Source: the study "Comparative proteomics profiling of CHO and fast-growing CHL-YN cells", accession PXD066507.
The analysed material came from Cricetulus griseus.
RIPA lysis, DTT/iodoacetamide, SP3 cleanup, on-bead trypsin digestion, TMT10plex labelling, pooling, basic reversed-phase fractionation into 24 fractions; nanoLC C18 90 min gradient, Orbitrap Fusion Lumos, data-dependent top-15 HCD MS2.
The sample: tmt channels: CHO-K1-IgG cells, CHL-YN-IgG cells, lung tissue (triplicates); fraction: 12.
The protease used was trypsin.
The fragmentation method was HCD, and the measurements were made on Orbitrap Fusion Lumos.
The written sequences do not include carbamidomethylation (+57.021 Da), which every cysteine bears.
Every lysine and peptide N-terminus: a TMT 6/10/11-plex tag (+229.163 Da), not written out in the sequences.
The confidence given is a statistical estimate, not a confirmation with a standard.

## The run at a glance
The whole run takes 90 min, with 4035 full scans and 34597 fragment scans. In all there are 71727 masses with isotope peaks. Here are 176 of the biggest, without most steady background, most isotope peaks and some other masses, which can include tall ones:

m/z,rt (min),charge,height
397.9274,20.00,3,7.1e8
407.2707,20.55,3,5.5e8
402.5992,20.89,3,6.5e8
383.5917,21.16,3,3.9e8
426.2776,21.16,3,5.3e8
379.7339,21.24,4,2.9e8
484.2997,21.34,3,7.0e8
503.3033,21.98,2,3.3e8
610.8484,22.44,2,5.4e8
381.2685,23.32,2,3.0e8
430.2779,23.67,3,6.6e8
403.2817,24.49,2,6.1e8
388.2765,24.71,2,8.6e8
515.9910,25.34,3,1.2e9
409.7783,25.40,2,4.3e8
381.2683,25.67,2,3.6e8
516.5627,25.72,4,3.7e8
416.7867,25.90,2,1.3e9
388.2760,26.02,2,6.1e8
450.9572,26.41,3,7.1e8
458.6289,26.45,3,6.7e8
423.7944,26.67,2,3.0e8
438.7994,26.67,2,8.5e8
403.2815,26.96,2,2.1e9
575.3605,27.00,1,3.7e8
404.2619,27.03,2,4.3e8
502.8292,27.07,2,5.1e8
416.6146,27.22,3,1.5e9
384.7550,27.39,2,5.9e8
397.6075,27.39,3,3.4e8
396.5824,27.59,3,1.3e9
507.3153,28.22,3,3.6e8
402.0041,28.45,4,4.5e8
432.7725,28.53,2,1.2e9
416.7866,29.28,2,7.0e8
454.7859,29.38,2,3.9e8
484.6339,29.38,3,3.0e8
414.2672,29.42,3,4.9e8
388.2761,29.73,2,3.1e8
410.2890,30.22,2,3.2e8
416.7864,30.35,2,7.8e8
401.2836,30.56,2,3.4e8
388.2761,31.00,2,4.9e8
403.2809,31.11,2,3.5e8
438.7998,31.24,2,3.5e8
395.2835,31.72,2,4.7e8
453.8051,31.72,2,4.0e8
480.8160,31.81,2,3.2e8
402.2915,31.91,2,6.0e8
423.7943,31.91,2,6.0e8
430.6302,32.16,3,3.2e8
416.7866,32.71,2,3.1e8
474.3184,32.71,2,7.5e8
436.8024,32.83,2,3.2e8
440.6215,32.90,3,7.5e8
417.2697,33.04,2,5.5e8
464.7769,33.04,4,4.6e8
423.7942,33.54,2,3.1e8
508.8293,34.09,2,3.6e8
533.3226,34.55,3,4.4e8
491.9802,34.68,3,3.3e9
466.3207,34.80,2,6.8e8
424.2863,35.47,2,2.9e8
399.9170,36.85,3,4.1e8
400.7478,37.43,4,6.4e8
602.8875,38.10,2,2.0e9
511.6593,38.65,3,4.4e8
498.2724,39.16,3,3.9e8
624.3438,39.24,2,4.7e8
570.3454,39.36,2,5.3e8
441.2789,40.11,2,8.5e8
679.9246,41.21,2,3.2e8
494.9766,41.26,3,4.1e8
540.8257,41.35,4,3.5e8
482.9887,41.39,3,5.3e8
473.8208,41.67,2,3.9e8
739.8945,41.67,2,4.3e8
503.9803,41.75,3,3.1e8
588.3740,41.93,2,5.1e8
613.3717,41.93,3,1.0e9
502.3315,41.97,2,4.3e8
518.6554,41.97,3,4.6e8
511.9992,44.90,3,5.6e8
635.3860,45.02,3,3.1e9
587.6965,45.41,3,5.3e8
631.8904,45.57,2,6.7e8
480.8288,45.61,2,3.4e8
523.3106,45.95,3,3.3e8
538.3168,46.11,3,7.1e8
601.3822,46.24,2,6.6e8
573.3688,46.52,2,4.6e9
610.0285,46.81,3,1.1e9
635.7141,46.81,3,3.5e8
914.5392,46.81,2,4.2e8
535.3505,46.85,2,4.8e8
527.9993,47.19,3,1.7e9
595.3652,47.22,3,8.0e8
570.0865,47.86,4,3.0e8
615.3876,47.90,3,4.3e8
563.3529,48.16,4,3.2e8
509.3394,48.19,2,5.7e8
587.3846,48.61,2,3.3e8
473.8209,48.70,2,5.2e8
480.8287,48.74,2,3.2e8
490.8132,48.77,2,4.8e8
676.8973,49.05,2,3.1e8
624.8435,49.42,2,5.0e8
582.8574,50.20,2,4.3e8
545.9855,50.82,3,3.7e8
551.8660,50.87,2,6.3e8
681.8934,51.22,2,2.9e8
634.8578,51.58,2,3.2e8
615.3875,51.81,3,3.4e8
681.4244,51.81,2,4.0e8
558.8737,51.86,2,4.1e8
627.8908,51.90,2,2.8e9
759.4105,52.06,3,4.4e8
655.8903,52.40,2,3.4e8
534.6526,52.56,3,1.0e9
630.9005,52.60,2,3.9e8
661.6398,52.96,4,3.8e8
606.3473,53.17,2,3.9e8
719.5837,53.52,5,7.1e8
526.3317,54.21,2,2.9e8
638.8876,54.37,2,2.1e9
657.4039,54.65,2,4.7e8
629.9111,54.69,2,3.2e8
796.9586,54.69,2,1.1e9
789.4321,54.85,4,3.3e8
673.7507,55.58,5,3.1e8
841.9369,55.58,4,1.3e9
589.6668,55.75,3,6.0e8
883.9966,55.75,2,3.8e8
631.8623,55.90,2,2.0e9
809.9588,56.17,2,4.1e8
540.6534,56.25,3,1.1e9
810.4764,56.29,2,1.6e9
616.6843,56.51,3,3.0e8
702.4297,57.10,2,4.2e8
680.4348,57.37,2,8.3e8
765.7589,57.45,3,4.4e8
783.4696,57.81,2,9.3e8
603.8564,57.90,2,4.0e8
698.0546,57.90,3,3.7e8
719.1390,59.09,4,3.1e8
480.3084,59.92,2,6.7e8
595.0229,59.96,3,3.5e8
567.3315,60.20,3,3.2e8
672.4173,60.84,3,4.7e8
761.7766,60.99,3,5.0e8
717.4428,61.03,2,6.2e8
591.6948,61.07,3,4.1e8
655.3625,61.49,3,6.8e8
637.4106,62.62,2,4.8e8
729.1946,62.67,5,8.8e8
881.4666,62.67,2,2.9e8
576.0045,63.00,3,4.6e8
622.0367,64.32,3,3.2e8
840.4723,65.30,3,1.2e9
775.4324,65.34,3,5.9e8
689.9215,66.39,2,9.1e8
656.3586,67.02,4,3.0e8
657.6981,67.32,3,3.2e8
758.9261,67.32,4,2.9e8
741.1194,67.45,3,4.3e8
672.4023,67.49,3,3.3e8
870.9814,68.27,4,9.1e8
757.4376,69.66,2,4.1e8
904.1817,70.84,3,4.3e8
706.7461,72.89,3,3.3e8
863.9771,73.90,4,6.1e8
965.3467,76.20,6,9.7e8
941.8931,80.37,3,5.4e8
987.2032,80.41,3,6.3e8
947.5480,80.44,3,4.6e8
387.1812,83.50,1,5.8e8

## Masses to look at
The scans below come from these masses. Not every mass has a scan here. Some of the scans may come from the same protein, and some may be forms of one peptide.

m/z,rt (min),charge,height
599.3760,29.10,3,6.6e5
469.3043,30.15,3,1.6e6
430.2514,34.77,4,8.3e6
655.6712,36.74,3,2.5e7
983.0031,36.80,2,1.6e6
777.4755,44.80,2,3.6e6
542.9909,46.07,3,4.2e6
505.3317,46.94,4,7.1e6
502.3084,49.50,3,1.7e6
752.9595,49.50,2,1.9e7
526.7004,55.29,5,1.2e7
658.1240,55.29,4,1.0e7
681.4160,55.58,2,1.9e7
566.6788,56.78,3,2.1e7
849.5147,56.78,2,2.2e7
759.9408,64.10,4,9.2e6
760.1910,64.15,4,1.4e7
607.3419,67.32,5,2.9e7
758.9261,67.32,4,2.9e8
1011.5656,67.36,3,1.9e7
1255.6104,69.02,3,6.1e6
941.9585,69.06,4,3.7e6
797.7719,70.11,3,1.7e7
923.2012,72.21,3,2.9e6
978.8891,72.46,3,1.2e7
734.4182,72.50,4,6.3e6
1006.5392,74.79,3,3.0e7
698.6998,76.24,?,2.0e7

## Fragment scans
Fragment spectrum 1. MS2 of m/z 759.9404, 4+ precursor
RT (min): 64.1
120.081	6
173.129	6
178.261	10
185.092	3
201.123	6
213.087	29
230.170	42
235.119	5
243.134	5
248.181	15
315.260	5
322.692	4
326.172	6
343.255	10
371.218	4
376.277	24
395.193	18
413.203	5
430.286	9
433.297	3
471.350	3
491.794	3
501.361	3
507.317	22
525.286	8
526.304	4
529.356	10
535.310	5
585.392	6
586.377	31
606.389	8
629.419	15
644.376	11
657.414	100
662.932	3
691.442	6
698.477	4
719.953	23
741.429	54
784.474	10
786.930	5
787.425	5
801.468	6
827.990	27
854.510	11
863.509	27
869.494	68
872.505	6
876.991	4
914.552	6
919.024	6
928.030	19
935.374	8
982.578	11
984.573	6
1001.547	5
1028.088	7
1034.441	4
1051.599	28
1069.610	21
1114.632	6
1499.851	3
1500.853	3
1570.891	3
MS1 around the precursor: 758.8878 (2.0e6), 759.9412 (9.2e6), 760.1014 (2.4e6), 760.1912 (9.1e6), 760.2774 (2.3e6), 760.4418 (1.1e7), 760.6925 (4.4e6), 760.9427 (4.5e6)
Best hit: ISVGAPDLSLEASEGGIKLPHMK, probability 99%
Peak identities: y1 376.277, y2 507.317, y3 644.376, y3²⁺ 322.692, y4 741.429, y4²⁺ 371.218, y5 854.510, y6²⁺ 606.389, y7²⁺ 662.932, y8²⁺ 691.442, y9²⁺ 719.953, y10²⁺ 784.474, y11²⁺ 827.990, y12²⁺ 863.509, y13²⁺ 928.030, y14²⁺ 984.573, y15²⁺ 1028.088, b1 343.255, b2 430.286, b3 529.356, b4 586.377, b5 657.414, b7 869.494, b8 982.578, b9 1069.610, y13-H2O²⁺ 919.024, b9-H2O 1051.599, a1 315.260, a3 501.361, a5 629.419, LS-CO internal 173.129, PD-CO internal 185.092, LS internal 201.123, PD internal 213.087, PH internal 235.119, LE internal 243.134, PDL internal 326.172, PDLS internal 413.203, IK internal 471.350, GGIK internal 585.392, intact tag 230.170

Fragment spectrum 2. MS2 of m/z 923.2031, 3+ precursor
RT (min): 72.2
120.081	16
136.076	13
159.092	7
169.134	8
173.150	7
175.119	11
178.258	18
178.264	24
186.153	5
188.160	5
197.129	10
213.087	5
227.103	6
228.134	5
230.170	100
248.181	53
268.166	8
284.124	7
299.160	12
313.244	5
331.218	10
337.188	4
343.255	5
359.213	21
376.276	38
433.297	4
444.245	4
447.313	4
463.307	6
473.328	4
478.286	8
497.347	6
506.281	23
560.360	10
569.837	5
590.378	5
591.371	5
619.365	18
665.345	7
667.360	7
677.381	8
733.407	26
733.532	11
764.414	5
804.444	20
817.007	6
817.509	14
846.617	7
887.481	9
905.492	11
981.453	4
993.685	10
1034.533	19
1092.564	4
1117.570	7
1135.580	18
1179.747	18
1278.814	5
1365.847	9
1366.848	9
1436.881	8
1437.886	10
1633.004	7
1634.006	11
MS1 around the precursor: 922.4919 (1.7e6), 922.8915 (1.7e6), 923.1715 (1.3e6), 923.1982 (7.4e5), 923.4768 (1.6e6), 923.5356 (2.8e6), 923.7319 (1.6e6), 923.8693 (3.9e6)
Best hit: EFLNATETPVASVGEFLKK, probability 99%
Peak identities: y1 376.276, y2 733.532, y3 846.617, y4 993.685, y4²⁺ 497.347, y6 1179.747, y6²⁺ 590.378, y7 1278.814, y8 1365.847, y9 1436.881, y11 1633.004, y11²⁺ 817.007, b1 359.213, b2 506.281, b3 619.365, b4 733.407, b5 804.444, b6 905.492, b7 1034.533, b8 1135.580, b6-H2O 887.481, b8-H2O 1117.570, a1 331.218, a2 478.286, a3 591.371, PV-CO internal 169.134, PV internal 197.129, LN internal 228.134, PVA internal 268.166, Imm-F 120.081, intact tag 230.170, y8 13C 1366.848, y9 13C 1437.886, y11 13C 1634.006

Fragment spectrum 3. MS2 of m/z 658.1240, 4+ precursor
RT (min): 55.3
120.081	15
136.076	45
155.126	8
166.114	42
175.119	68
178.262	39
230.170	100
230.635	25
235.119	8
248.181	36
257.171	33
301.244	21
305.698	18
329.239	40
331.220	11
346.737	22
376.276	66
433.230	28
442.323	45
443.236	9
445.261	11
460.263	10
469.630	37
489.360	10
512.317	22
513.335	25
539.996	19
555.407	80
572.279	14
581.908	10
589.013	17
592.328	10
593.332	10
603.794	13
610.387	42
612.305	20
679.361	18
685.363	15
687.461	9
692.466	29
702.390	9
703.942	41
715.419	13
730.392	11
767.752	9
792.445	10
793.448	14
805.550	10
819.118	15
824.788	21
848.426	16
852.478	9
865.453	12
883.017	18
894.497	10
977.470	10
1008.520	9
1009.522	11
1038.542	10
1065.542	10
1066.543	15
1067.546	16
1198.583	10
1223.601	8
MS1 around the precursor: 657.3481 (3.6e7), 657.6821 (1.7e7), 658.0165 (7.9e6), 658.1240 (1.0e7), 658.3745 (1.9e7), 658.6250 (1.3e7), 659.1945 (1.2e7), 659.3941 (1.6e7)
Best hit: VILHLKEDQTEYLEERR, probability 99%
Peak identities: y1 175.119, y2 331.220, y2²⁺ 166.114, y3 460.263, y3²⁺ 230.635, y5 702.390, y6 865.453, y6²⁺ 433.230, y9 1223.601, y9²⁺ 612.305, y16³⁺ 767.752, b1 329.239, b2 442.323, b3 555.407, b4 692.466, b4²⁺ 346.737, b5 805.550, b6²⁺ 581.908, b8²⁺ 703.942, b8³⁺ 469.630, b9³⁺ 512.317, b11²⁺ 883.017, b11³⁺ 589.013, b16³⁺ 819.118, y3-NH3 443.236, y4-NH3 572.279, y5-NH3 685.363, y6-NH3 848.426, y7-NH3 977.470, y9-NH3²⁺ 603.794, a1 301.244, LKED internal 715.419, KEDQ internal 730.392, Imm-Y 136.076, intact tag 230.170

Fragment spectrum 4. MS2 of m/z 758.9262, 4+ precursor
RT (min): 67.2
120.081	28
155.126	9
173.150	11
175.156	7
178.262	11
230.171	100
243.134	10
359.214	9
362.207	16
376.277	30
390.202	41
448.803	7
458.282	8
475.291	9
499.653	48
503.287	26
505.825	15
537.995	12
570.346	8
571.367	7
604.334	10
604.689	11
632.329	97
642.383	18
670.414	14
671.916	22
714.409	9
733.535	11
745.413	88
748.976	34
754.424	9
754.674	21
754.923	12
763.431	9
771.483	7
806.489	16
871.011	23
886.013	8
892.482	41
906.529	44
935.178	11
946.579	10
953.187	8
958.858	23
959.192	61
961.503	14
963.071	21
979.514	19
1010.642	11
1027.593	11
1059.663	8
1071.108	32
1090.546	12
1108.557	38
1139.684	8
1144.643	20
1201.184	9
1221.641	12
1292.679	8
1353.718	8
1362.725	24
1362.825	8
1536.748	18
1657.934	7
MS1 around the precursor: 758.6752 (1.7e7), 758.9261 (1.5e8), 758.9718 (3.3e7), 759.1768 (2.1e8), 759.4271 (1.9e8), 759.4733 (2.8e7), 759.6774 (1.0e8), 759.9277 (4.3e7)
Best hit: CLELFSELAEDKENYKK, probability 99%
Peak identities: y1 376.277, y2 733.535, y3²⁺ 448.803, y4 1010.642, y4²⁺ 505.825, y5 1139.684, y5²⁺ 570.346, y6²⁺ 748.976, y6³⁺ 499.653, y7²⁺ 806.489, y7³⁺ 537.995, y8²⁺ 871.011, y9²⁺ 906.529, y9³⁺ 604.689, y10²⁺ 963.071, y10³⁺ 642.383, y11²⁺ 1027.593, y12²⁺ 1071.108, y12³⁺ 714.409, y13²⁺ 1144.643, y13³⁺ 763.431, y14²⁺ 1201.184, b1 390.202, b2 503.287, b3 632.329, b4 745.413, b5 892.482, b6 979.514, b7 1108.557, b8 1221.641, b9 1292.679, b11 1536.748, b6-H2O 961.503, b7-H2O 1090.546, a1 362.207, a2 475.291, a3 604.334, prec-H2O⁴⁺ 754.424, prec-NH3⁴⁺ 754.674, LE internal 243.134, Imm-F 120.081, intact tag 230.171, prec-NH3⁴⁺ 13C 754.923

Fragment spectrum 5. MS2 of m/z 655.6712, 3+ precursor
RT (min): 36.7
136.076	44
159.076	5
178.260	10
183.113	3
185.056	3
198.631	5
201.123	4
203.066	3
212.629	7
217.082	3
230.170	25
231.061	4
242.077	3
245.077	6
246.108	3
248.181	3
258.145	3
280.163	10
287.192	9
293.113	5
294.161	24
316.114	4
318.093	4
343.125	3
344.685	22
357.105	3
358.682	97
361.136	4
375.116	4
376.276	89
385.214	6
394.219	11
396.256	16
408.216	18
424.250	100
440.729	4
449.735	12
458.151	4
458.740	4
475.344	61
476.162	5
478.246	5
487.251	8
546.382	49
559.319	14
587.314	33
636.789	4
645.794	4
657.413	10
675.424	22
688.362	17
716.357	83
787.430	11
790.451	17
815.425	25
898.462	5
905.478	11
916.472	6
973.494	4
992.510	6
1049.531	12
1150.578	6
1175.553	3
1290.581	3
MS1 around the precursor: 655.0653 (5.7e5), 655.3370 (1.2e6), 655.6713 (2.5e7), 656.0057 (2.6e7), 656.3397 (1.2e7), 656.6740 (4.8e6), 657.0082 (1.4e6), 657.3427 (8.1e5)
Best hit: GHYEVTGSDDEAVK, probability 99%
Peak identities: y1 376.276, y2 475.344, y3 546.382, y4 675.424, y5 790.451, y6 905.478, y7 992.510, y8 1049.531, y9 1150.578, b1 287.192, b2 424.250, b2²⁺ 212.629, b3 587.314, b3²⁺ 294.161, b4 716.357, b4²⁺ 358.682, b5 815.425, b5²⁺ 408.216, b6 916.472, b6²⁺ 458.740, b7 973.494, b7²⁺ 487.251, b9 1175.553, b10 1290.581, b10²⁺ 645.794, y4-H2O 657.413, b6-H2O 898.462, b6-H2O²⁺ 449.735, b7-H2O²⁺ 478.246, b10-H2O²⁺ 636.789, a2 396.256, a3 559.319, a4 688.362, a5 787.430, TG internal 159.076, VT-H2O internal 183.113, SD-H2O internal 185.056, VT internal 201.123, SD internal 203.066, DE-CO internal 217.082, DD internal 231.061, DE internal 245.077, TGS internal 246.108, VTG internal 258.145, YE internal 293.113, DEA internal 316.114, SDD internal 318.093, TGSD internal 361.136, GSDD internal 375.116, Imm-Y 136.076, intact tag 230.170

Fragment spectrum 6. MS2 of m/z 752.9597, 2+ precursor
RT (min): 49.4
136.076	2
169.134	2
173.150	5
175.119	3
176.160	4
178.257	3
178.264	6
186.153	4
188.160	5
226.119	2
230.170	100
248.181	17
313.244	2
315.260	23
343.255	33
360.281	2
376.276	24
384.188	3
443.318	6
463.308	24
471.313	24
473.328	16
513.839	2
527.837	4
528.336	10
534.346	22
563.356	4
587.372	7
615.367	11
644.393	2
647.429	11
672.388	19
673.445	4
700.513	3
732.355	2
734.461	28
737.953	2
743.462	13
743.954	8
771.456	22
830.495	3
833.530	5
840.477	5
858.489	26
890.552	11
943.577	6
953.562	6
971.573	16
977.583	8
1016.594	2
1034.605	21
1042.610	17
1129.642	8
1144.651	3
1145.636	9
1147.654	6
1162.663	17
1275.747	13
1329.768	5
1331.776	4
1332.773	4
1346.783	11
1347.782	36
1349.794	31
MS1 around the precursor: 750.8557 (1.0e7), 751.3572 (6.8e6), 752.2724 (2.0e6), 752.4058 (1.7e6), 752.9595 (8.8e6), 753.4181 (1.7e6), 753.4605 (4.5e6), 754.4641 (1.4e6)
Best hit: LQGSGVSLASK, probability 99%
Peak identities: y1 376.276, y2 463.308, y3 534.346, y4 647.429, y5 734.461, y6 833.530, y7 890.552, y8 977.583, y9 1034.605, y10 1162.663, b1 343.255, b2 471.313, b3 528.336, b4 615.367, b5 672.388, b6 771.456, b7 858.489, b8 971.573, b9 1042.610, b10 1129.642, y9-H2O 1016.594, y10-H2O 1144.651, y10-NH3 1145.636, b7-H2O 840.477, b8-H2O 953.562, a1 315.260, a2 443.318, a4 587.372, a5 644.393, a6 743.462, a7 830.495, a8 943.577, prec-H2O²⁺ 743.954, intact tag 230.170

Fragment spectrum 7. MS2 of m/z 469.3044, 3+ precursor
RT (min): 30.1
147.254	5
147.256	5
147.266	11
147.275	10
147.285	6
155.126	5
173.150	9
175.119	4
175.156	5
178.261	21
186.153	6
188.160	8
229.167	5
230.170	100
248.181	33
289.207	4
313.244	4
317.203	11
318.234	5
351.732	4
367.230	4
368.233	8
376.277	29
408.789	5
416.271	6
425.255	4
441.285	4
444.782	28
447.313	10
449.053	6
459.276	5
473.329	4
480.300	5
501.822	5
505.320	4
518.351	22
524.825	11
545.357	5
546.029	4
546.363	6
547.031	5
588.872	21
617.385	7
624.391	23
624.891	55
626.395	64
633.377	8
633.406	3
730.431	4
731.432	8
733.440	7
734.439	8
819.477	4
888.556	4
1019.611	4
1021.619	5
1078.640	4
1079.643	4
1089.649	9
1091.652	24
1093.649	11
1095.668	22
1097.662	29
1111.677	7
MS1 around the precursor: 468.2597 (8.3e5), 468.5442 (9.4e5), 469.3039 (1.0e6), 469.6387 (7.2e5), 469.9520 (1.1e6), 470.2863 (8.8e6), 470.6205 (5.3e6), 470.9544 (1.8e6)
Best hit: SVKDAAK, probability 99%
Peak identities: y1 376.277, y2 447.313, y3 518.351, y4 633.377, y6²⁺ 545.357, b1 317.203, b2 416.271, b4 888.556, b4²⁺ 444.782, b5²⁺ 480.300, a1 289.207, intact tag 230.170

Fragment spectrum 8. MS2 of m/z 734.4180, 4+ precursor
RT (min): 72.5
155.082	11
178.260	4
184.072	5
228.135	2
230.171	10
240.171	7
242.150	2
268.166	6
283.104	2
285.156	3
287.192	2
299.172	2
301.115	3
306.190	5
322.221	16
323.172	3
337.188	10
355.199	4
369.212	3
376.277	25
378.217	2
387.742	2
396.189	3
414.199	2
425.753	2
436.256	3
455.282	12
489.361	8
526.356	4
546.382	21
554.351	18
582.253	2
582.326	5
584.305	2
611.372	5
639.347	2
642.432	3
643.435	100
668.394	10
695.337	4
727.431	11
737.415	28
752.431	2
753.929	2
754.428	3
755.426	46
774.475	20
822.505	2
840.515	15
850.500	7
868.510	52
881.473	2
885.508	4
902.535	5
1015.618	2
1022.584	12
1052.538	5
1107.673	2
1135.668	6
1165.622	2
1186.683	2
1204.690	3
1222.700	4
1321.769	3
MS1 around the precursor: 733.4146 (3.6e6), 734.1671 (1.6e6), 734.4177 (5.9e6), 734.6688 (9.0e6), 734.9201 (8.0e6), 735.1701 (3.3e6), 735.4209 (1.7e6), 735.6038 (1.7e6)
Best hit: GPAVGGSLPGISVQGLEGNLQMPGIK, probability 99%
Peak identities: y1 376.277, y2 489.361, y3 546.382, y4 643.435, y4²⁺ 322.221, y5 774.475, y5²⁺ 387.742, y6 902.535, y7 1015.618, y9 1186.683, b1 287.192, b3 455.282, b4 554.351, b5 611.372, b6 668.394, b7 755.426, b8 868.510, b10 1022.584, b11 1135.668, b12 1222.700, b13 1321.769, y6-NH3 885.508, b7-H2O 737.415, b8-H2O 850.500, b12-H2O 1204.690, a4 526.356, a7 727.431, a8 840.515, a11 1107.673, PG internal 155.082, VQ internal 228.135, LQ internal 242.150, PAV internal 268.166, EGN-H2O internal 283.104, VQG internal 285.156, QGL internal 299.172, EGN internal 301.115, GSLP internal 355.199, LEGN internal 414.199, PGISVQ internal 582.326, intact tag 230.171

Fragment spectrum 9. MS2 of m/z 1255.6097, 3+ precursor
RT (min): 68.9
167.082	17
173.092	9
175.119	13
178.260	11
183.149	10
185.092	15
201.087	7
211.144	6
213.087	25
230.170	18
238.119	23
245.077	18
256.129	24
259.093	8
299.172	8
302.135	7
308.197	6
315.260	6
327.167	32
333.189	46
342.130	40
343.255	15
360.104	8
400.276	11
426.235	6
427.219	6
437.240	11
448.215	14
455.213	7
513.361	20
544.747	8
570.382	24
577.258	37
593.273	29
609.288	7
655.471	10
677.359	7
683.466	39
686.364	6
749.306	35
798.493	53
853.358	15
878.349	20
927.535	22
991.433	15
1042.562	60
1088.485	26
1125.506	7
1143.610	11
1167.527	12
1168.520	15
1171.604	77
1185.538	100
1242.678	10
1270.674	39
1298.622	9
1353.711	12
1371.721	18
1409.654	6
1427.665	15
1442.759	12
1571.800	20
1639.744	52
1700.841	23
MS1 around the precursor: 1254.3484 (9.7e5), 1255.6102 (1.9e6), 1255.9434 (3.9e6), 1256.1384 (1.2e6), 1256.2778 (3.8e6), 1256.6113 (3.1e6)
Best hit: LGLGIDEDEVTAEEPSAAVPDEIPPLEGDEDASR, probability 99%
Peak identities: y1 175.119, y3 333.189, y4 448.215, y5 577.258, y7 749.306, y8 878.349, y9 991.433, y10 1088.485, y10²⁺ 544.747, y11 1185.538, y11²⁺ 593.273, y12 1298.622, y13 1427.665, y15 1639.744, b1 343.255, b2 400.276, b3 513.361, b4 570.382, b5 683.466, b6 798.493, b7 927.535, b8 1042.562, b9 1171.604, b10 1270.674, b11 1371.721, b12 1442.759, b13 1571.800, b14 1700.841, y11-H2O 1167.527, y11-NH3 1168.520, y13-H2O 1409.654, b11-H2O 1353.711, a1 315.260, a5 655.471, a9 1143.610, a10 1242.678, PS-H2O internal 167.082, TA internal 173.092, IP-CO internal 183.149, PS internal 185.092, AE internal 201.087, IP internal 211.144, PD internal 213.087, PSA-H2O internal 238.119, DE internal 245.077, PSA internal 256.129, EE internal 259.093, TAE internal 302.135, IPP internal 308.197, PSAA internal 327.167, PDE internal 342.130, DED internal 360.104, PSAAV internal 426.235, EIPP internal 437.240, PDEI internal 455.213, PPLEGD internal 609.288, intact tag 230.170

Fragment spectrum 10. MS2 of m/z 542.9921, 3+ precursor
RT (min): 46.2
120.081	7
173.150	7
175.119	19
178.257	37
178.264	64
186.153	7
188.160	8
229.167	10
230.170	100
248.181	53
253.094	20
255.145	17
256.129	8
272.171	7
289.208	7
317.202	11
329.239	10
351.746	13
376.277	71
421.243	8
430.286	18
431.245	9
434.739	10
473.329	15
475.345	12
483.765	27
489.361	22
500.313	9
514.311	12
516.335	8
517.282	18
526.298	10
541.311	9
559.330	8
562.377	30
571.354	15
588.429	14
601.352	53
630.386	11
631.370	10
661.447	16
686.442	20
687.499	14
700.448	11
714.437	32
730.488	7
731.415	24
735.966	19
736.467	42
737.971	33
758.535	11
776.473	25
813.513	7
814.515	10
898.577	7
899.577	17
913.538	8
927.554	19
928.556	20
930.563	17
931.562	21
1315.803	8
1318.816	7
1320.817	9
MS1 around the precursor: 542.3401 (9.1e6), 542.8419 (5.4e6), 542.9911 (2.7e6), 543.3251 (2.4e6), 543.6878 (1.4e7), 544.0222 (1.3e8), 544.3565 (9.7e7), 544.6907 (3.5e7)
Best hit: GSGIGLHDVSVK, probability 99%
Peak identities: y1 376.277, y2 475.345, y3 562.377, y4 661.447, y5 776.473, y6 913.538, b3 431.245, b5 601.352, b6 714.437, b8²⁺ 483.765, a6 686.442, intact tag 230.170
Apparently also in the isolation window: GTEITHAVVIK, 3+, precursor 542.67. Ions: y2 489.361, b3 517.282, y3 588.429, y4 687.499, b5 731.415, y5 758.535

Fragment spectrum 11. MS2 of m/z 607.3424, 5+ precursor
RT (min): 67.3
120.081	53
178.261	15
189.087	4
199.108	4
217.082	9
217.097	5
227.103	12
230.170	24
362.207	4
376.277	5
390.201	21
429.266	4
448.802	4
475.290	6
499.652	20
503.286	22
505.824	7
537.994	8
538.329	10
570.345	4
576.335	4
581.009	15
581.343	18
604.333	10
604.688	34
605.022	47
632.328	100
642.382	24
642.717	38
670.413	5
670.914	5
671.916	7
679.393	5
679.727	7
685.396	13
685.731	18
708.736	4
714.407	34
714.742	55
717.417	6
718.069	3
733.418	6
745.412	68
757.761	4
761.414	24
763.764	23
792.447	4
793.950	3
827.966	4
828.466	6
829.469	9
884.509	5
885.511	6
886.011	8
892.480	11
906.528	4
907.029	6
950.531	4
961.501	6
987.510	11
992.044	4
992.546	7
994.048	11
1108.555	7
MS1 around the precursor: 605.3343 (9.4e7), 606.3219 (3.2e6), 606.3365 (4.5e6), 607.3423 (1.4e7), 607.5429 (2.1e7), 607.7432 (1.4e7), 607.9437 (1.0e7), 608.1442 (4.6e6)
The same neutral mass as scan 4, at another charge and at about the same time. The peaks in common include scan 4's y4²⁺, y5²⁺, y6³⁺, y7³⁺, y9²⁺, y9³⁺, y10³⁺ and y12³⁺.
Best hit: CLELFSELAEDKENYKK, probability 99%
Peak identities: y1 376.277, y3²⁺ 448.802, y4²⁺ 505.824, y5²⁺ 570.345, y6³⁺ 499.652, y7³⁺ 537.994, y8³⁺ 581.009, y9²⁺ 906.528, y9³⁺ 604.688, y10³⁺ 642.382, y11³⁺ 685.396, y12³⁺ 714.407, b1 390.201, b2 503.286, b3 632.328, b4 745.412, b5 892.480, b7 1108.555, b6-H2O 961.501, a1 362.207, a2 475.290, a3 604.333, a4 717.417, SE-CO internal 189.087, SE internal 217.082, Imm-F 120.081, intact tag 230.170, y7³⁺ 13C 538.329, y8³⁺ 13C 581.343, y9³⁺ 13C 605.022, y10³⁺ 13C 642.717, y11³⁺ 13C 685.731, y12³⁺ 13C 714.742, y9²⁺ 13C 907.029

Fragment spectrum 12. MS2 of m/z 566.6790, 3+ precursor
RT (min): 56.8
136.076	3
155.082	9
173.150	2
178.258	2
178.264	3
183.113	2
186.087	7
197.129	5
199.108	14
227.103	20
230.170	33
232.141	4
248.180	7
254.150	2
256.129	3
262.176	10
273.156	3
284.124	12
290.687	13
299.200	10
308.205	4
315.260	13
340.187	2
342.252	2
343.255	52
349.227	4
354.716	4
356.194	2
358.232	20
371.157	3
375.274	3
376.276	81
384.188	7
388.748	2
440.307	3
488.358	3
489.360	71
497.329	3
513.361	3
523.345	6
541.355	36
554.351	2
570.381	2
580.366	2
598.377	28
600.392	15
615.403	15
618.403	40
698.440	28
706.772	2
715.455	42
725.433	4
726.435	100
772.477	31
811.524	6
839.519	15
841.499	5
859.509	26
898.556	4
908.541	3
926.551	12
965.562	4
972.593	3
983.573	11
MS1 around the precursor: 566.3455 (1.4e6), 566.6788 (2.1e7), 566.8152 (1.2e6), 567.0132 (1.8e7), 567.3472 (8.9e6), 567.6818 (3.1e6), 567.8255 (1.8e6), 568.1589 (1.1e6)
Best hit: LPTGQLSGPEIK, probability 99%
Peak identities: y1 376.276, y2 489.360, y3 618.403, y4 715.455, y4²⁺ 358.232, y5 772.477, y6 859.509, y7 972.593, b1 343.255, b2 440.307, b3 541.355, b4 598.377, b5 726.435, b6 839.519, b7 926.551, b8 983.573, y3-H2O 600.392, y4-H2O²⁺ 349.227, y6-H2O 841.499, b3-H2O 523.345, b4-H2O 580.366, b7-H2O 908.541, b8-H2O 965.562, a1 315.260, a3 513.361, a4 570.381, a5 698.440, a6 811.524, a7 898.556, GP internal 155.082, GQ internal 186.087, PT internal 199.108, PE internal 227.103, PTG internal 256.129, GPE internal 284.124, PEI internal 340.187, SGPE internal 371.157, PTGQ internal 384.188, intact tag 230.170

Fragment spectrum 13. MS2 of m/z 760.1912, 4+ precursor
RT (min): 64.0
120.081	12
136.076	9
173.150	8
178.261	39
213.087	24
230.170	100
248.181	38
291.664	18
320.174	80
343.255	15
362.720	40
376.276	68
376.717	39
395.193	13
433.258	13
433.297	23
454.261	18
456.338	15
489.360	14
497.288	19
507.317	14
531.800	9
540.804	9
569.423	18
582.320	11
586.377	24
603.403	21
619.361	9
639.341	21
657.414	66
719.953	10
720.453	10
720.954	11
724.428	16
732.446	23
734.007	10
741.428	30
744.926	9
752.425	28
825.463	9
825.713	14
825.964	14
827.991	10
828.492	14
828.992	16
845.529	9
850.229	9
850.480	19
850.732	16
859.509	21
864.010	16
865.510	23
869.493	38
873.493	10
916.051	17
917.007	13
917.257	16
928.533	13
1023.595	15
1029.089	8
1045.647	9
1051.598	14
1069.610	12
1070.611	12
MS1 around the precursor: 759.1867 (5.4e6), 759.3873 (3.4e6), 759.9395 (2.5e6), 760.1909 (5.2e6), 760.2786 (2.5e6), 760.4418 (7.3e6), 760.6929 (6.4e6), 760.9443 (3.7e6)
Best hit: ISVGAPDLSLEASEGGIKLPHMK via the M+1 peak, probability 90%
Peak identities: y1 376.276, y2 507.317, y4 741.428, y9²⁺ 719.953, y11²⁺ 827.991, b1 343.255, b4 586.377, b5 657.414, b7 869.493, b9 1069.610, b9-H2O 1051.598, intact tag 230.170, y9²⁺ 13C 720.453, y9²⁺ 13C2 720.954, y11²⁺ 13C 828.492, y11²⁺ 13C2 828.992, b9 13C 1070.611

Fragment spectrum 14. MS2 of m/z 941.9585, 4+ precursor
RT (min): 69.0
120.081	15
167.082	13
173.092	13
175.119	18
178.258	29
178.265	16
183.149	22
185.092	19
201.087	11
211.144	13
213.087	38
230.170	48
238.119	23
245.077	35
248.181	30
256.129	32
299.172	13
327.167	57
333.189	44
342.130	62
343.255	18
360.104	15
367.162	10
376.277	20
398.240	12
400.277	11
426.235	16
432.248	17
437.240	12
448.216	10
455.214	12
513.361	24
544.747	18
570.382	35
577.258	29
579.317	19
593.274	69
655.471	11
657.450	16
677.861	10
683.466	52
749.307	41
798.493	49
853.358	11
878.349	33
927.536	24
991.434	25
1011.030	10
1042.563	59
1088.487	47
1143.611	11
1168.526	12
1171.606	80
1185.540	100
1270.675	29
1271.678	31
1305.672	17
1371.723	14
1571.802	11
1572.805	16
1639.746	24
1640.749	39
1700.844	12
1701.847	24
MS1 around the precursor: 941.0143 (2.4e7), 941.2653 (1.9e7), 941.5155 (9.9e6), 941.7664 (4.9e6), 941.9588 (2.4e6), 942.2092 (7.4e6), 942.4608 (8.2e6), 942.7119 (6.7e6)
Same neutral mass as scan 9, in a different charge state and at about the same time. The peaks in common include that scan's y7, y8, y9, y10, y10²⁺, y11, y11²⁺ and y15.
Best hit: LGLGIDEDEVTAEEPSAAVPDEIPPLEGDEDASR, probability 99%
Peak identities: y1 175.119, y3 333.189, y4 448.216, y5 577.258, y7 749.307, y8 878.349, y9 991.434, y10 1088.487, y10²⁺ 544.747, y11 1185.540, y11²⁺ 593.274, y15 1639.746, b1 343.255, b2 400.277, b3 513.361, b4 570.382, b5 683.466, b6 798.493, b7 927.536, b8 1042.563, b9 1171.606, b10 1270.675, b11 1371.723, b13 1571.802, b14 1700.844, a5 655.471, a9 1143.611, PS-H2O internal 167.082, TA internal 173.092, IP-CO internal 183.149, PS internal 185.092, AE internal 201.087, IP internal 211.144, PD internal 213.087, PSA-H2O internal 238.119, DE internal 245.077, PSA internal 256.129, PSAA internal 327.167, PDE internal 342.130, DED internal 360.104, PSAAV internal 426.235, EIPP internal 437.240, PDEI internal 455.214, intact tag 230.170, b10 13C 1271.678, b13 13C 1572.805, y15 13C 1640.749, b14 13C 1701.847

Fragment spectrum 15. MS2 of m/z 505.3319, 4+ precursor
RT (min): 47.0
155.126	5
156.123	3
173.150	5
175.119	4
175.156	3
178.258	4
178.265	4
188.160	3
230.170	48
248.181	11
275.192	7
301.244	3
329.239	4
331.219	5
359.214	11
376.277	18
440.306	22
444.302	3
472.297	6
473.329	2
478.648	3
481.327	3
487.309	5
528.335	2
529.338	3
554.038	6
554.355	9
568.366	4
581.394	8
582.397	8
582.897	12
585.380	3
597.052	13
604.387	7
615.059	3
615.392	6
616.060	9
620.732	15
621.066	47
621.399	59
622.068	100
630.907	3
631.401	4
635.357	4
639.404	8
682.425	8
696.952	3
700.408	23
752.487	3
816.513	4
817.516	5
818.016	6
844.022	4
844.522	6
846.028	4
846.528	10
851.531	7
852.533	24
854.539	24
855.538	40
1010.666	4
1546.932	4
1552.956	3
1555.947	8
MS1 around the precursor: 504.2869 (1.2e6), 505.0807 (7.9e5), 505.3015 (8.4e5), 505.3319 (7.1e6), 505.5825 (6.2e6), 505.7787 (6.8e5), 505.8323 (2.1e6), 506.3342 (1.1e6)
Best hit: EILDKKVEK, probability 99%
Peak identities: y1 376.277, y3 604.387, y4²⁺ 481.327, y5³⁺ 440.306, y6³⁺ 478.648, y8³⁺ 554.038, b1 359.214, b2 472.297, b3 585.380, b4 700.408, b5²⁺ 529.338, y2-H2O 487.309, a1 331.219, a2 444.302, intact tag 230.170

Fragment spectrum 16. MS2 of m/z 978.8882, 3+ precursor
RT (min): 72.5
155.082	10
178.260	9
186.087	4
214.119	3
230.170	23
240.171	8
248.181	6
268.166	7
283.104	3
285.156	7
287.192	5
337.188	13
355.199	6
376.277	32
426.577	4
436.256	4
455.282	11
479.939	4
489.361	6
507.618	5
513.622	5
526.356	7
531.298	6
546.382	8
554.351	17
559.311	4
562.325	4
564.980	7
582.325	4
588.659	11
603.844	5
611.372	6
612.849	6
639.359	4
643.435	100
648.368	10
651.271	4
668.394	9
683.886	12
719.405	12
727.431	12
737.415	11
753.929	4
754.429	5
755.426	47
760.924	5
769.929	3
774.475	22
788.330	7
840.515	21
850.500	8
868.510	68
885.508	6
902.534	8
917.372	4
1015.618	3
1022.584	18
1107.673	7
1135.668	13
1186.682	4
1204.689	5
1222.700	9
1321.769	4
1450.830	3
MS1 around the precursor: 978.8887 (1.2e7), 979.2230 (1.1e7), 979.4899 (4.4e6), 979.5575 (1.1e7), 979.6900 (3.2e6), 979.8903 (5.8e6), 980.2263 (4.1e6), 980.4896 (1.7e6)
The same neutral mass as scan 8, in a different charge state and at about the same time. The peaks in common include scan 8's y1, y2, y3, y4, y5, y6, y7 and y9.
Best hit: GPAVGGSLPGISVQGLEGNLQMPGIK, probability 99%
Peak identities: y1 376.277, y2 489.361, y3 546.382, y4 643.435, y5 774.475, y6 902.534, y7 1015.618, y9 1186.682, b1 287.192, b3 455.282, b4 554.351, b5 611.372, b6 668.394, b7 755.426, b8 868.510, b10 1022.584, b11 1135.668, b12 1222.700, b13 1321.769, y6-NH3 885.508, b7-H2O 737.415, b8-H2O 850.500, b12-H2O 1204.689, a4 526.356, a7 727.431, a8 840.515, a11 1107.673, PG internal 155.082, QG internal 186.087, VGG internal 214.119, PAV internal 268.166, VQG internal 285.156, GSLP internal 355.199, PGISVQ internal 582.325, intact tag 230.170

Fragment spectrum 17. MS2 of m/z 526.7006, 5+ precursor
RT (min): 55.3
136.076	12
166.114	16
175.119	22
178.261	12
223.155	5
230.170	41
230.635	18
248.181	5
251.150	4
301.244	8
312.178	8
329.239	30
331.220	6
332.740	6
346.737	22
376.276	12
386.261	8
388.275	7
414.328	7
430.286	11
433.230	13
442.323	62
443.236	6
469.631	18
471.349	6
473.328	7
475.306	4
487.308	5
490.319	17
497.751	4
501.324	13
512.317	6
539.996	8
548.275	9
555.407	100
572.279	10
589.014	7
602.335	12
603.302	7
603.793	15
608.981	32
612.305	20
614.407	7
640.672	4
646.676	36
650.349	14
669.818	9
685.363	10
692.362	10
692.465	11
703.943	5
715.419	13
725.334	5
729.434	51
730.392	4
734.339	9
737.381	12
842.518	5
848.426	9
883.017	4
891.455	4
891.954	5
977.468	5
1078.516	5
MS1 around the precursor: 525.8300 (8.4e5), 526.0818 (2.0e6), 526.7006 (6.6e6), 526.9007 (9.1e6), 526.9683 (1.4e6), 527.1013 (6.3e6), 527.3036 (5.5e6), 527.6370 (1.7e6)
Same neutral mass as scan 3, in a different charge state and at about the same time. The peaks in common include that scan's b11²⁺, b11³⁺, y1, y2, y2²⁺, y3²⁺, y6²⁺ and y9²⁺.
Best hit: VILHLKEDQTEYLEERR, probability 99%
Peak identities: y1 175.119, y2 331.220, y2²⁺ 166.114, y3²⁺ 230.635, y6²⁺ 433.230, y7²⁺ 497.751, y8²⁺ 548.275, y9²⁺ 612.305, y10²⁺ 669.818, y11²⁺ 734.339, y12³⁺ 608.981, y13³⁺ 646.676, y14³⁺ 692.362, b1 329.239, b2 442.323, b3 555.407, b4 692.465, b4²⁺ 346.737, b6³⁺ 388.275, b8²⁺ 703.943, b8³⁺ 469.631, b9³⁺ 512.317, b11²⁺ 883.017, b11³⁺ 589.014, y3-NH3 443.236, y4-NH3 572.279, y5-NH3 685.363, y6-NH3 848.426, y7-NH3 977.468, y8-NH3 1078.516, y9-H2O²⁺ 603.302, y9-NH3²⁺ 603.793, y11-H2O²⁺ 725.334, a1 301.244, a2 414.328, LH-CO internal 223.155, LH internal 251.150, LK internal 471.349, KE internal 487.308, KED internal 602.335, LKED internal 715.419, KEDQ internal 730.392, Imm-Y 136.076, intact tag 230.170
Apparently also in the isolation window: ATVLDLSCNK, 3+, precursor 526.97. Ions: y1 376.276, y2 490.319, b3 501.324, b4 614.407, y3 650.349, b5 729.434, y4 737.381, b6 842.518

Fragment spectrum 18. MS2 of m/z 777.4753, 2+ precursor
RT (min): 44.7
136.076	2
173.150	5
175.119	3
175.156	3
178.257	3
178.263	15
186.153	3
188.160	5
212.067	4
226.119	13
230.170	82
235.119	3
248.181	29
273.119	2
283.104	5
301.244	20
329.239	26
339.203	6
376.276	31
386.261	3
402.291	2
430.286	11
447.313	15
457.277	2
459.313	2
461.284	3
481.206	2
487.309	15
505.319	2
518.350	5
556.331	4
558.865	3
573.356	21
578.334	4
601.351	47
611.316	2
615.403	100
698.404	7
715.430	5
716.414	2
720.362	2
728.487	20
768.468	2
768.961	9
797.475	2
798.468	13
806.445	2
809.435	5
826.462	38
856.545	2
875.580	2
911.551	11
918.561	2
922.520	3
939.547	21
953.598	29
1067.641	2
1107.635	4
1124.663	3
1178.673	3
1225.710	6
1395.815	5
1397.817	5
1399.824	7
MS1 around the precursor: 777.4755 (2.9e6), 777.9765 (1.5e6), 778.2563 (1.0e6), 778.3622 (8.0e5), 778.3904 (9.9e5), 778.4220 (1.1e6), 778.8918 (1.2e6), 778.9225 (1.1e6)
Best hit: VTGNPQLPAAK, probability 99%
Peak identities: y1 376.276, y2 447.313, y3 518.350, y4 615.403, y5 728.487, y6 856.545, y7 953.598, y8 1067.641, y9 1124.663, y10 1225.710, b1 329.239, b2 430.286, b3 487.309, b4 601.351, b5 698.404, b6 826.462, b7 939.547, b9 1107.635, b10 1178.673, b6-NH3 809.435, b7-NH3 922.520, a1 301.244, a2 402.291, a3 459.313, a4 573.356, a6 798.468, a7 911.551, prec-H2O²⁺ 768.468, prec-NH3²⁺ 768.961, PQ internal 226.119, TGN internal 273.119, PQL internal 339.203, PQLPAA internal 578.334, intact tag 230.170

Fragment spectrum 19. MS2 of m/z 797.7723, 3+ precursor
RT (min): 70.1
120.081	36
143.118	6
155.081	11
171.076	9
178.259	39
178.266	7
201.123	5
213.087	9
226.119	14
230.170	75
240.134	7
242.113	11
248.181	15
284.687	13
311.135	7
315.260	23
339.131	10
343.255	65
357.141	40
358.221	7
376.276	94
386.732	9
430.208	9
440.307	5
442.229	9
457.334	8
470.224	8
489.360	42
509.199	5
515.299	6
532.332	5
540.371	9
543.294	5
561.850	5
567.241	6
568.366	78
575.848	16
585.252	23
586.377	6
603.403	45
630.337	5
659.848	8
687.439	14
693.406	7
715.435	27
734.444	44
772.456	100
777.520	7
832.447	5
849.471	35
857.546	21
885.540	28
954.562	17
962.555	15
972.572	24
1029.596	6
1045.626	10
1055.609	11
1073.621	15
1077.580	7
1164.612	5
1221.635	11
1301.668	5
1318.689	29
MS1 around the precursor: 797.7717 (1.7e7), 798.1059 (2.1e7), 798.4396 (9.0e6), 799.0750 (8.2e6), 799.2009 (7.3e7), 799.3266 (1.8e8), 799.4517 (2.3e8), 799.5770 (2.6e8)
Best hit: LPQFGISTPGSDLDMNIK, probability 99%
Peak identities: y1 376.276, y2 489.360, y3 603.403, y4 734.444, y5 849.471, y6 962.555, y7 1077.580, y8 1164.612, y9 1221.635, y10 1318.689, y10²⁺ 659.848, b1 343.255, b2 440.307, b3 568.366, b4 715.435, b5 772.456, b6 885.540, b7 972.572, b8 1073.621, y3-NH3 586.377, y5-NH3 832.447, y10-NH3 1301.668, b7-H2O 954.562, b8-H2O 1055.609, a1 315.260, a3 540.371, a4 687.439, a6 857.546, a8 1045.626, PG internal 155.081, IS internal 201.123, PQ internal 226.119, PGS internal 242.113, PGSD internal 357.141, PQFG internal 430.208, PGSDL internal 470.224, PQFGI internal 543.294, PGSDLD internal 585.252, Imm-F 120.081, intact tag 230.170

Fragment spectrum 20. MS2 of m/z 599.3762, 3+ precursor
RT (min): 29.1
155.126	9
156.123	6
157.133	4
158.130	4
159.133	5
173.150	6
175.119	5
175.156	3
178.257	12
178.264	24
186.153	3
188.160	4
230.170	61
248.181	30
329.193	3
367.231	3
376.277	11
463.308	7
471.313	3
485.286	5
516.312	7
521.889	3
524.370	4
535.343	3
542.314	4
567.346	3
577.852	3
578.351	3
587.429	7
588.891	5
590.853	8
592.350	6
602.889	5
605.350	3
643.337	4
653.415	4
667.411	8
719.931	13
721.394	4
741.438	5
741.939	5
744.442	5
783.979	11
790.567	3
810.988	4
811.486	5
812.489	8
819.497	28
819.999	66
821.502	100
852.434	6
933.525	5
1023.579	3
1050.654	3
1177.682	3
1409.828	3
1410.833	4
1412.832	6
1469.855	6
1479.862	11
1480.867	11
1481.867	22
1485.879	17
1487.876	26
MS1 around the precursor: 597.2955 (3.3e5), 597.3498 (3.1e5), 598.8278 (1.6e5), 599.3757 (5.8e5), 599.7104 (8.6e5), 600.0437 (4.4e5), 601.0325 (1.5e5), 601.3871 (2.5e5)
Best hit: KKMEESK, probability 90%
Peak identities: y1 376.277, y2 463.308, y3 592.350, y4 721.394, y5 852.434, y6²⁺ 605.350, b1 587.429, b4²⁺ 602.889, b5²⁺ 667.411, intact tag 230.170

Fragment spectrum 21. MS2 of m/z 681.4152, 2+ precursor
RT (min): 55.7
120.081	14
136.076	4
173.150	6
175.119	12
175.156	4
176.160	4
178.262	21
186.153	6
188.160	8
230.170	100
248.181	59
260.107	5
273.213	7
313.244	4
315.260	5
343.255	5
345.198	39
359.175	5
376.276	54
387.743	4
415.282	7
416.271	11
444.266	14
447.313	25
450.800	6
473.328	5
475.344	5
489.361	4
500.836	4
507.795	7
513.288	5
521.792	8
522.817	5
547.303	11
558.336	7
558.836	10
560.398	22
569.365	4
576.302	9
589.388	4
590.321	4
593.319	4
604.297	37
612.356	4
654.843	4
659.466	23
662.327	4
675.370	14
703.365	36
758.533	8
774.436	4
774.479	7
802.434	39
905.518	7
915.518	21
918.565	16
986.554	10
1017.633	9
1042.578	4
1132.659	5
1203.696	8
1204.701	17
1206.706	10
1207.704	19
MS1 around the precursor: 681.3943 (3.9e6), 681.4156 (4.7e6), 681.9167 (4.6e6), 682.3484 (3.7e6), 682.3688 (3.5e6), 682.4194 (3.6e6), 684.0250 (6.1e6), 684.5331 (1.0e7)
Best hit: DVCVVLAK, probability 99%
Peak identities: y1 376.276, y2 447.313, y3 560.398, y4 659.466, y5 758.533, y6 918.565, y7 1017.633, b1 345.198, b2 444.266, b3 604.297, b4 703.365, b5 802.434, b6 915.518, b7 986.554, a2 416.271, a3 576.302, a4 675.370, a5 774.436, VC internal 260.107, VCV internal 359.175, intact tag 230.170

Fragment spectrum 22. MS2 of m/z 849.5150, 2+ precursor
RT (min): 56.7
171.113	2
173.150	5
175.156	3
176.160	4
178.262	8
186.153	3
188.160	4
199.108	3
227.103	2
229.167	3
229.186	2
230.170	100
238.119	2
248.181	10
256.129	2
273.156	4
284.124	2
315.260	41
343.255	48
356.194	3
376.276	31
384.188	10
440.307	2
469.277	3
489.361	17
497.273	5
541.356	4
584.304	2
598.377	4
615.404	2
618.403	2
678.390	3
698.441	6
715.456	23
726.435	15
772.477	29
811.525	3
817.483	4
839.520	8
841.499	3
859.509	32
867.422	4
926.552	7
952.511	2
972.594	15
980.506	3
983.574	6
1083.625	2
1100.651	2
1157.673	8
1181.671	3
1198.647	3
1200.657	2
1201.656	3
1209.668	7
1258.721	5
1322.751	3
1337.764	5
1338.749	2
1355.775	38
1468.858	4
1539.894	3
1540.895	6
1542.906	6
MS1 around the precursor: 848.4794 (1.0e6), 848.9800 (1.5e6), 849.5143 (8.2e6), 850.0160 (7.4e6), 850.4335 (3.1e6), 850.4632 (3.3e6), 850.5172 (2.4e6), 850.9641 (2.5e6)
Same neutral mass as scan 12, at another charge and at about the same time. The peaks in common include scan 12's b8, y1, y2, y3, y4, y5, y6 and y7.
Best hit: LPTGQLSGPEIK, probability 99%
Peak identities: y1 376.276, y2 489.361, y3 618.403, y4 715.456, y5 772.477, y6 859.509, y7 972.594, y8 1100.651, y9 1157.673, y10 1258.721, y11 1355.775, y11²⁺ 678.390, b1 343.255, b2 440.307, b3 541.356, b4 598.377, b5 726.435, b6 839.520, b7 926.552, b8 983.574, b10 1209.668, b11 1322.751, y6-H2O 841.499, y8-NH3 1083.625, y11-H2O 1337.764, y11-NH3 1338.749, a1 315.260, a5 698.441, a6 811.525, a10 1181.671, PT-CO internal 171.113, PT internal 199.108, PE internal 227.103, PTG-H2O internal 238.119, PTG internal 256.129, GPE internal 284.124, PTGQ internal 384.188, PTGQL internal 497.273, PTGQLS internal 584.304, intact tag 230.170

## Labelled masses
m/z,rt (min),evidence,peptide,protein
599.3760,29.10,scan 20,KKMEESK,"Heat shock protein 90 alpha (cytosolic), class B member 1 (A0A8C2MUK8)"
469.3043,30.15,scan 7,SVKDAAK,RING finger protein 103 (G3HJK3)
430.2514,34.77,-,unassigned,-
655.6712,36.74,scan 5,GHYEVTGSDDEAVK,Ahnak
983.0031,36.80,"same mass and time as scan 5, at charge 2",GHYEVTGSDDEAVK,Ahnak
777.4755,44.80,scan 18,VTGNPQLPAAK,Paox
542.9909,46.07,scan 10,GSGIGLHDVSVK,Ahnak
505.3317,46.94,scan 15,EILDKKVEK,"Heat shock protein 90 alpha (cytosolic), class B member 1 (A0A8C2MUK8)"
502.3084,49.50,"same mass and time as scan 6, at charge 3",LQGSGVSLASK,Ahnak
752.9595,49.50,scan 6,LQGSGVSLASK,Ahnak
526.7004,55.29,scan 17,VILHLKEDQTEYLEERR,"Heat shock protein 90 alpha (cytosolic), class B member 1 (A0A8C2MUK8)"
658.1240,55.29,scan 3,VILHLKEDQTEYLEERR,"Heat shock protein 90 alpha (cytosolic), class B member 1 (A0A8C2MUK8)"
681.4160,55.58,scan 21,DVCVVLAK,RING finger protein 103 (G3HJK3)
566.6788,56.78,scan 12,LPTGQLSGPEIK,Ahnak
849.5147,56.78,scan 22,LPTGQLSGPEIK,Ahnak
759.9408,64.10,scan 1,ISVGAPDLSLEASEGGIKLPHMK,Ahnak
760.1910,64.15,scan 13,ISVGAPDLSLEASEGGIKLPHMK via the M+1 peak,Ahnak
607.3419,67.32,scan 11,CLELFSELAEDKENYKK,"Heat shock protein 90 alpha (cytosolic), class B member 1 (A0A8C2MUK8)"
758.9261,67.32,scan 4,CLELFSELAEDKENYKK,"Heat shock protein 90 alpha (cytosolic), class B member 1 (A0A8C2MUK8)"
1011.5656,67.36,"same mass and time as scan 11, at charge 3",CLELFSELAEDKENYKK,"Heat shock protein 90 alpha (cytosolic), class B member 1 (A0A8C2MUK8)"
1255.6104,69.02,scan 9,LGLGIDEDEVTAEEPSAAVPDEIPPLEGDEDASR,"Heat shock protein 90 alpha (cytosolic), class B member 1 (A0A8C2MUK8)"
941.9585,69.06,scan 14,LGLGIDEDEVTAEEPSAAVPDEIPPLEGDEDASR,"Heat shock protein 90 alpha (cytosolic), class B member 1 (A0A8C2MUK8)"
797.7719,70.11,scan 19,LPQFGISTPGSDLDMNIK,Ahnak
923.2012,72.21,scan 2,EFLNATETPVASVGEFLKK,Paox
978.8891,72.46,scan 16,GPAVGGSLPGISVQGLEGNLQMPGIK,Ahnak
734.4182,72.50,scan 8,GPAVGGSLPGISVQGLEGNLQMPGIK,Ahnak
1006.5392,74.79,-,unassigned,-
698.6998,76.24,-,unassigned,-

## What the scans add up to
- Scans 1, 5, 6, 8, 10, 12, 13, 16, 19 and 22: 7 peptides of Neuroblast differentiation-associated protein AHNAK isoform X20 (Ahnak, A0A9J7GVT0). These scans cover residues 5065-5105, 5153-5178, 5186-5197, 5202-5213 and 5495-5519 of its 5551 residues.
- Scans 2 and 18: 2 peptides of Peroxisomal N(1)-acetyl-spermine/spermidine oxidase (Paox, A0A9J7FTU9). These scans cover residues 135-153 and 402-412 of its 503 residues.
- Scans 3, 4, 9, 11, 14, 15, 17 and 20: 5 peptides of Heat shock protein 90 alpha (cytosolic), class B member 1 (LOC100754792, A0A8C2MUK8). These scans cover residues 181-197, 412-428, 551-557, 569-577 and 686-719 of its 724 residues.
- Scans 7 and 21: 2 peptides of RING finger protein 103 (I79_010850, G3HJK3). These scans cover residues 565-571 and 576-583 of its 742 residues.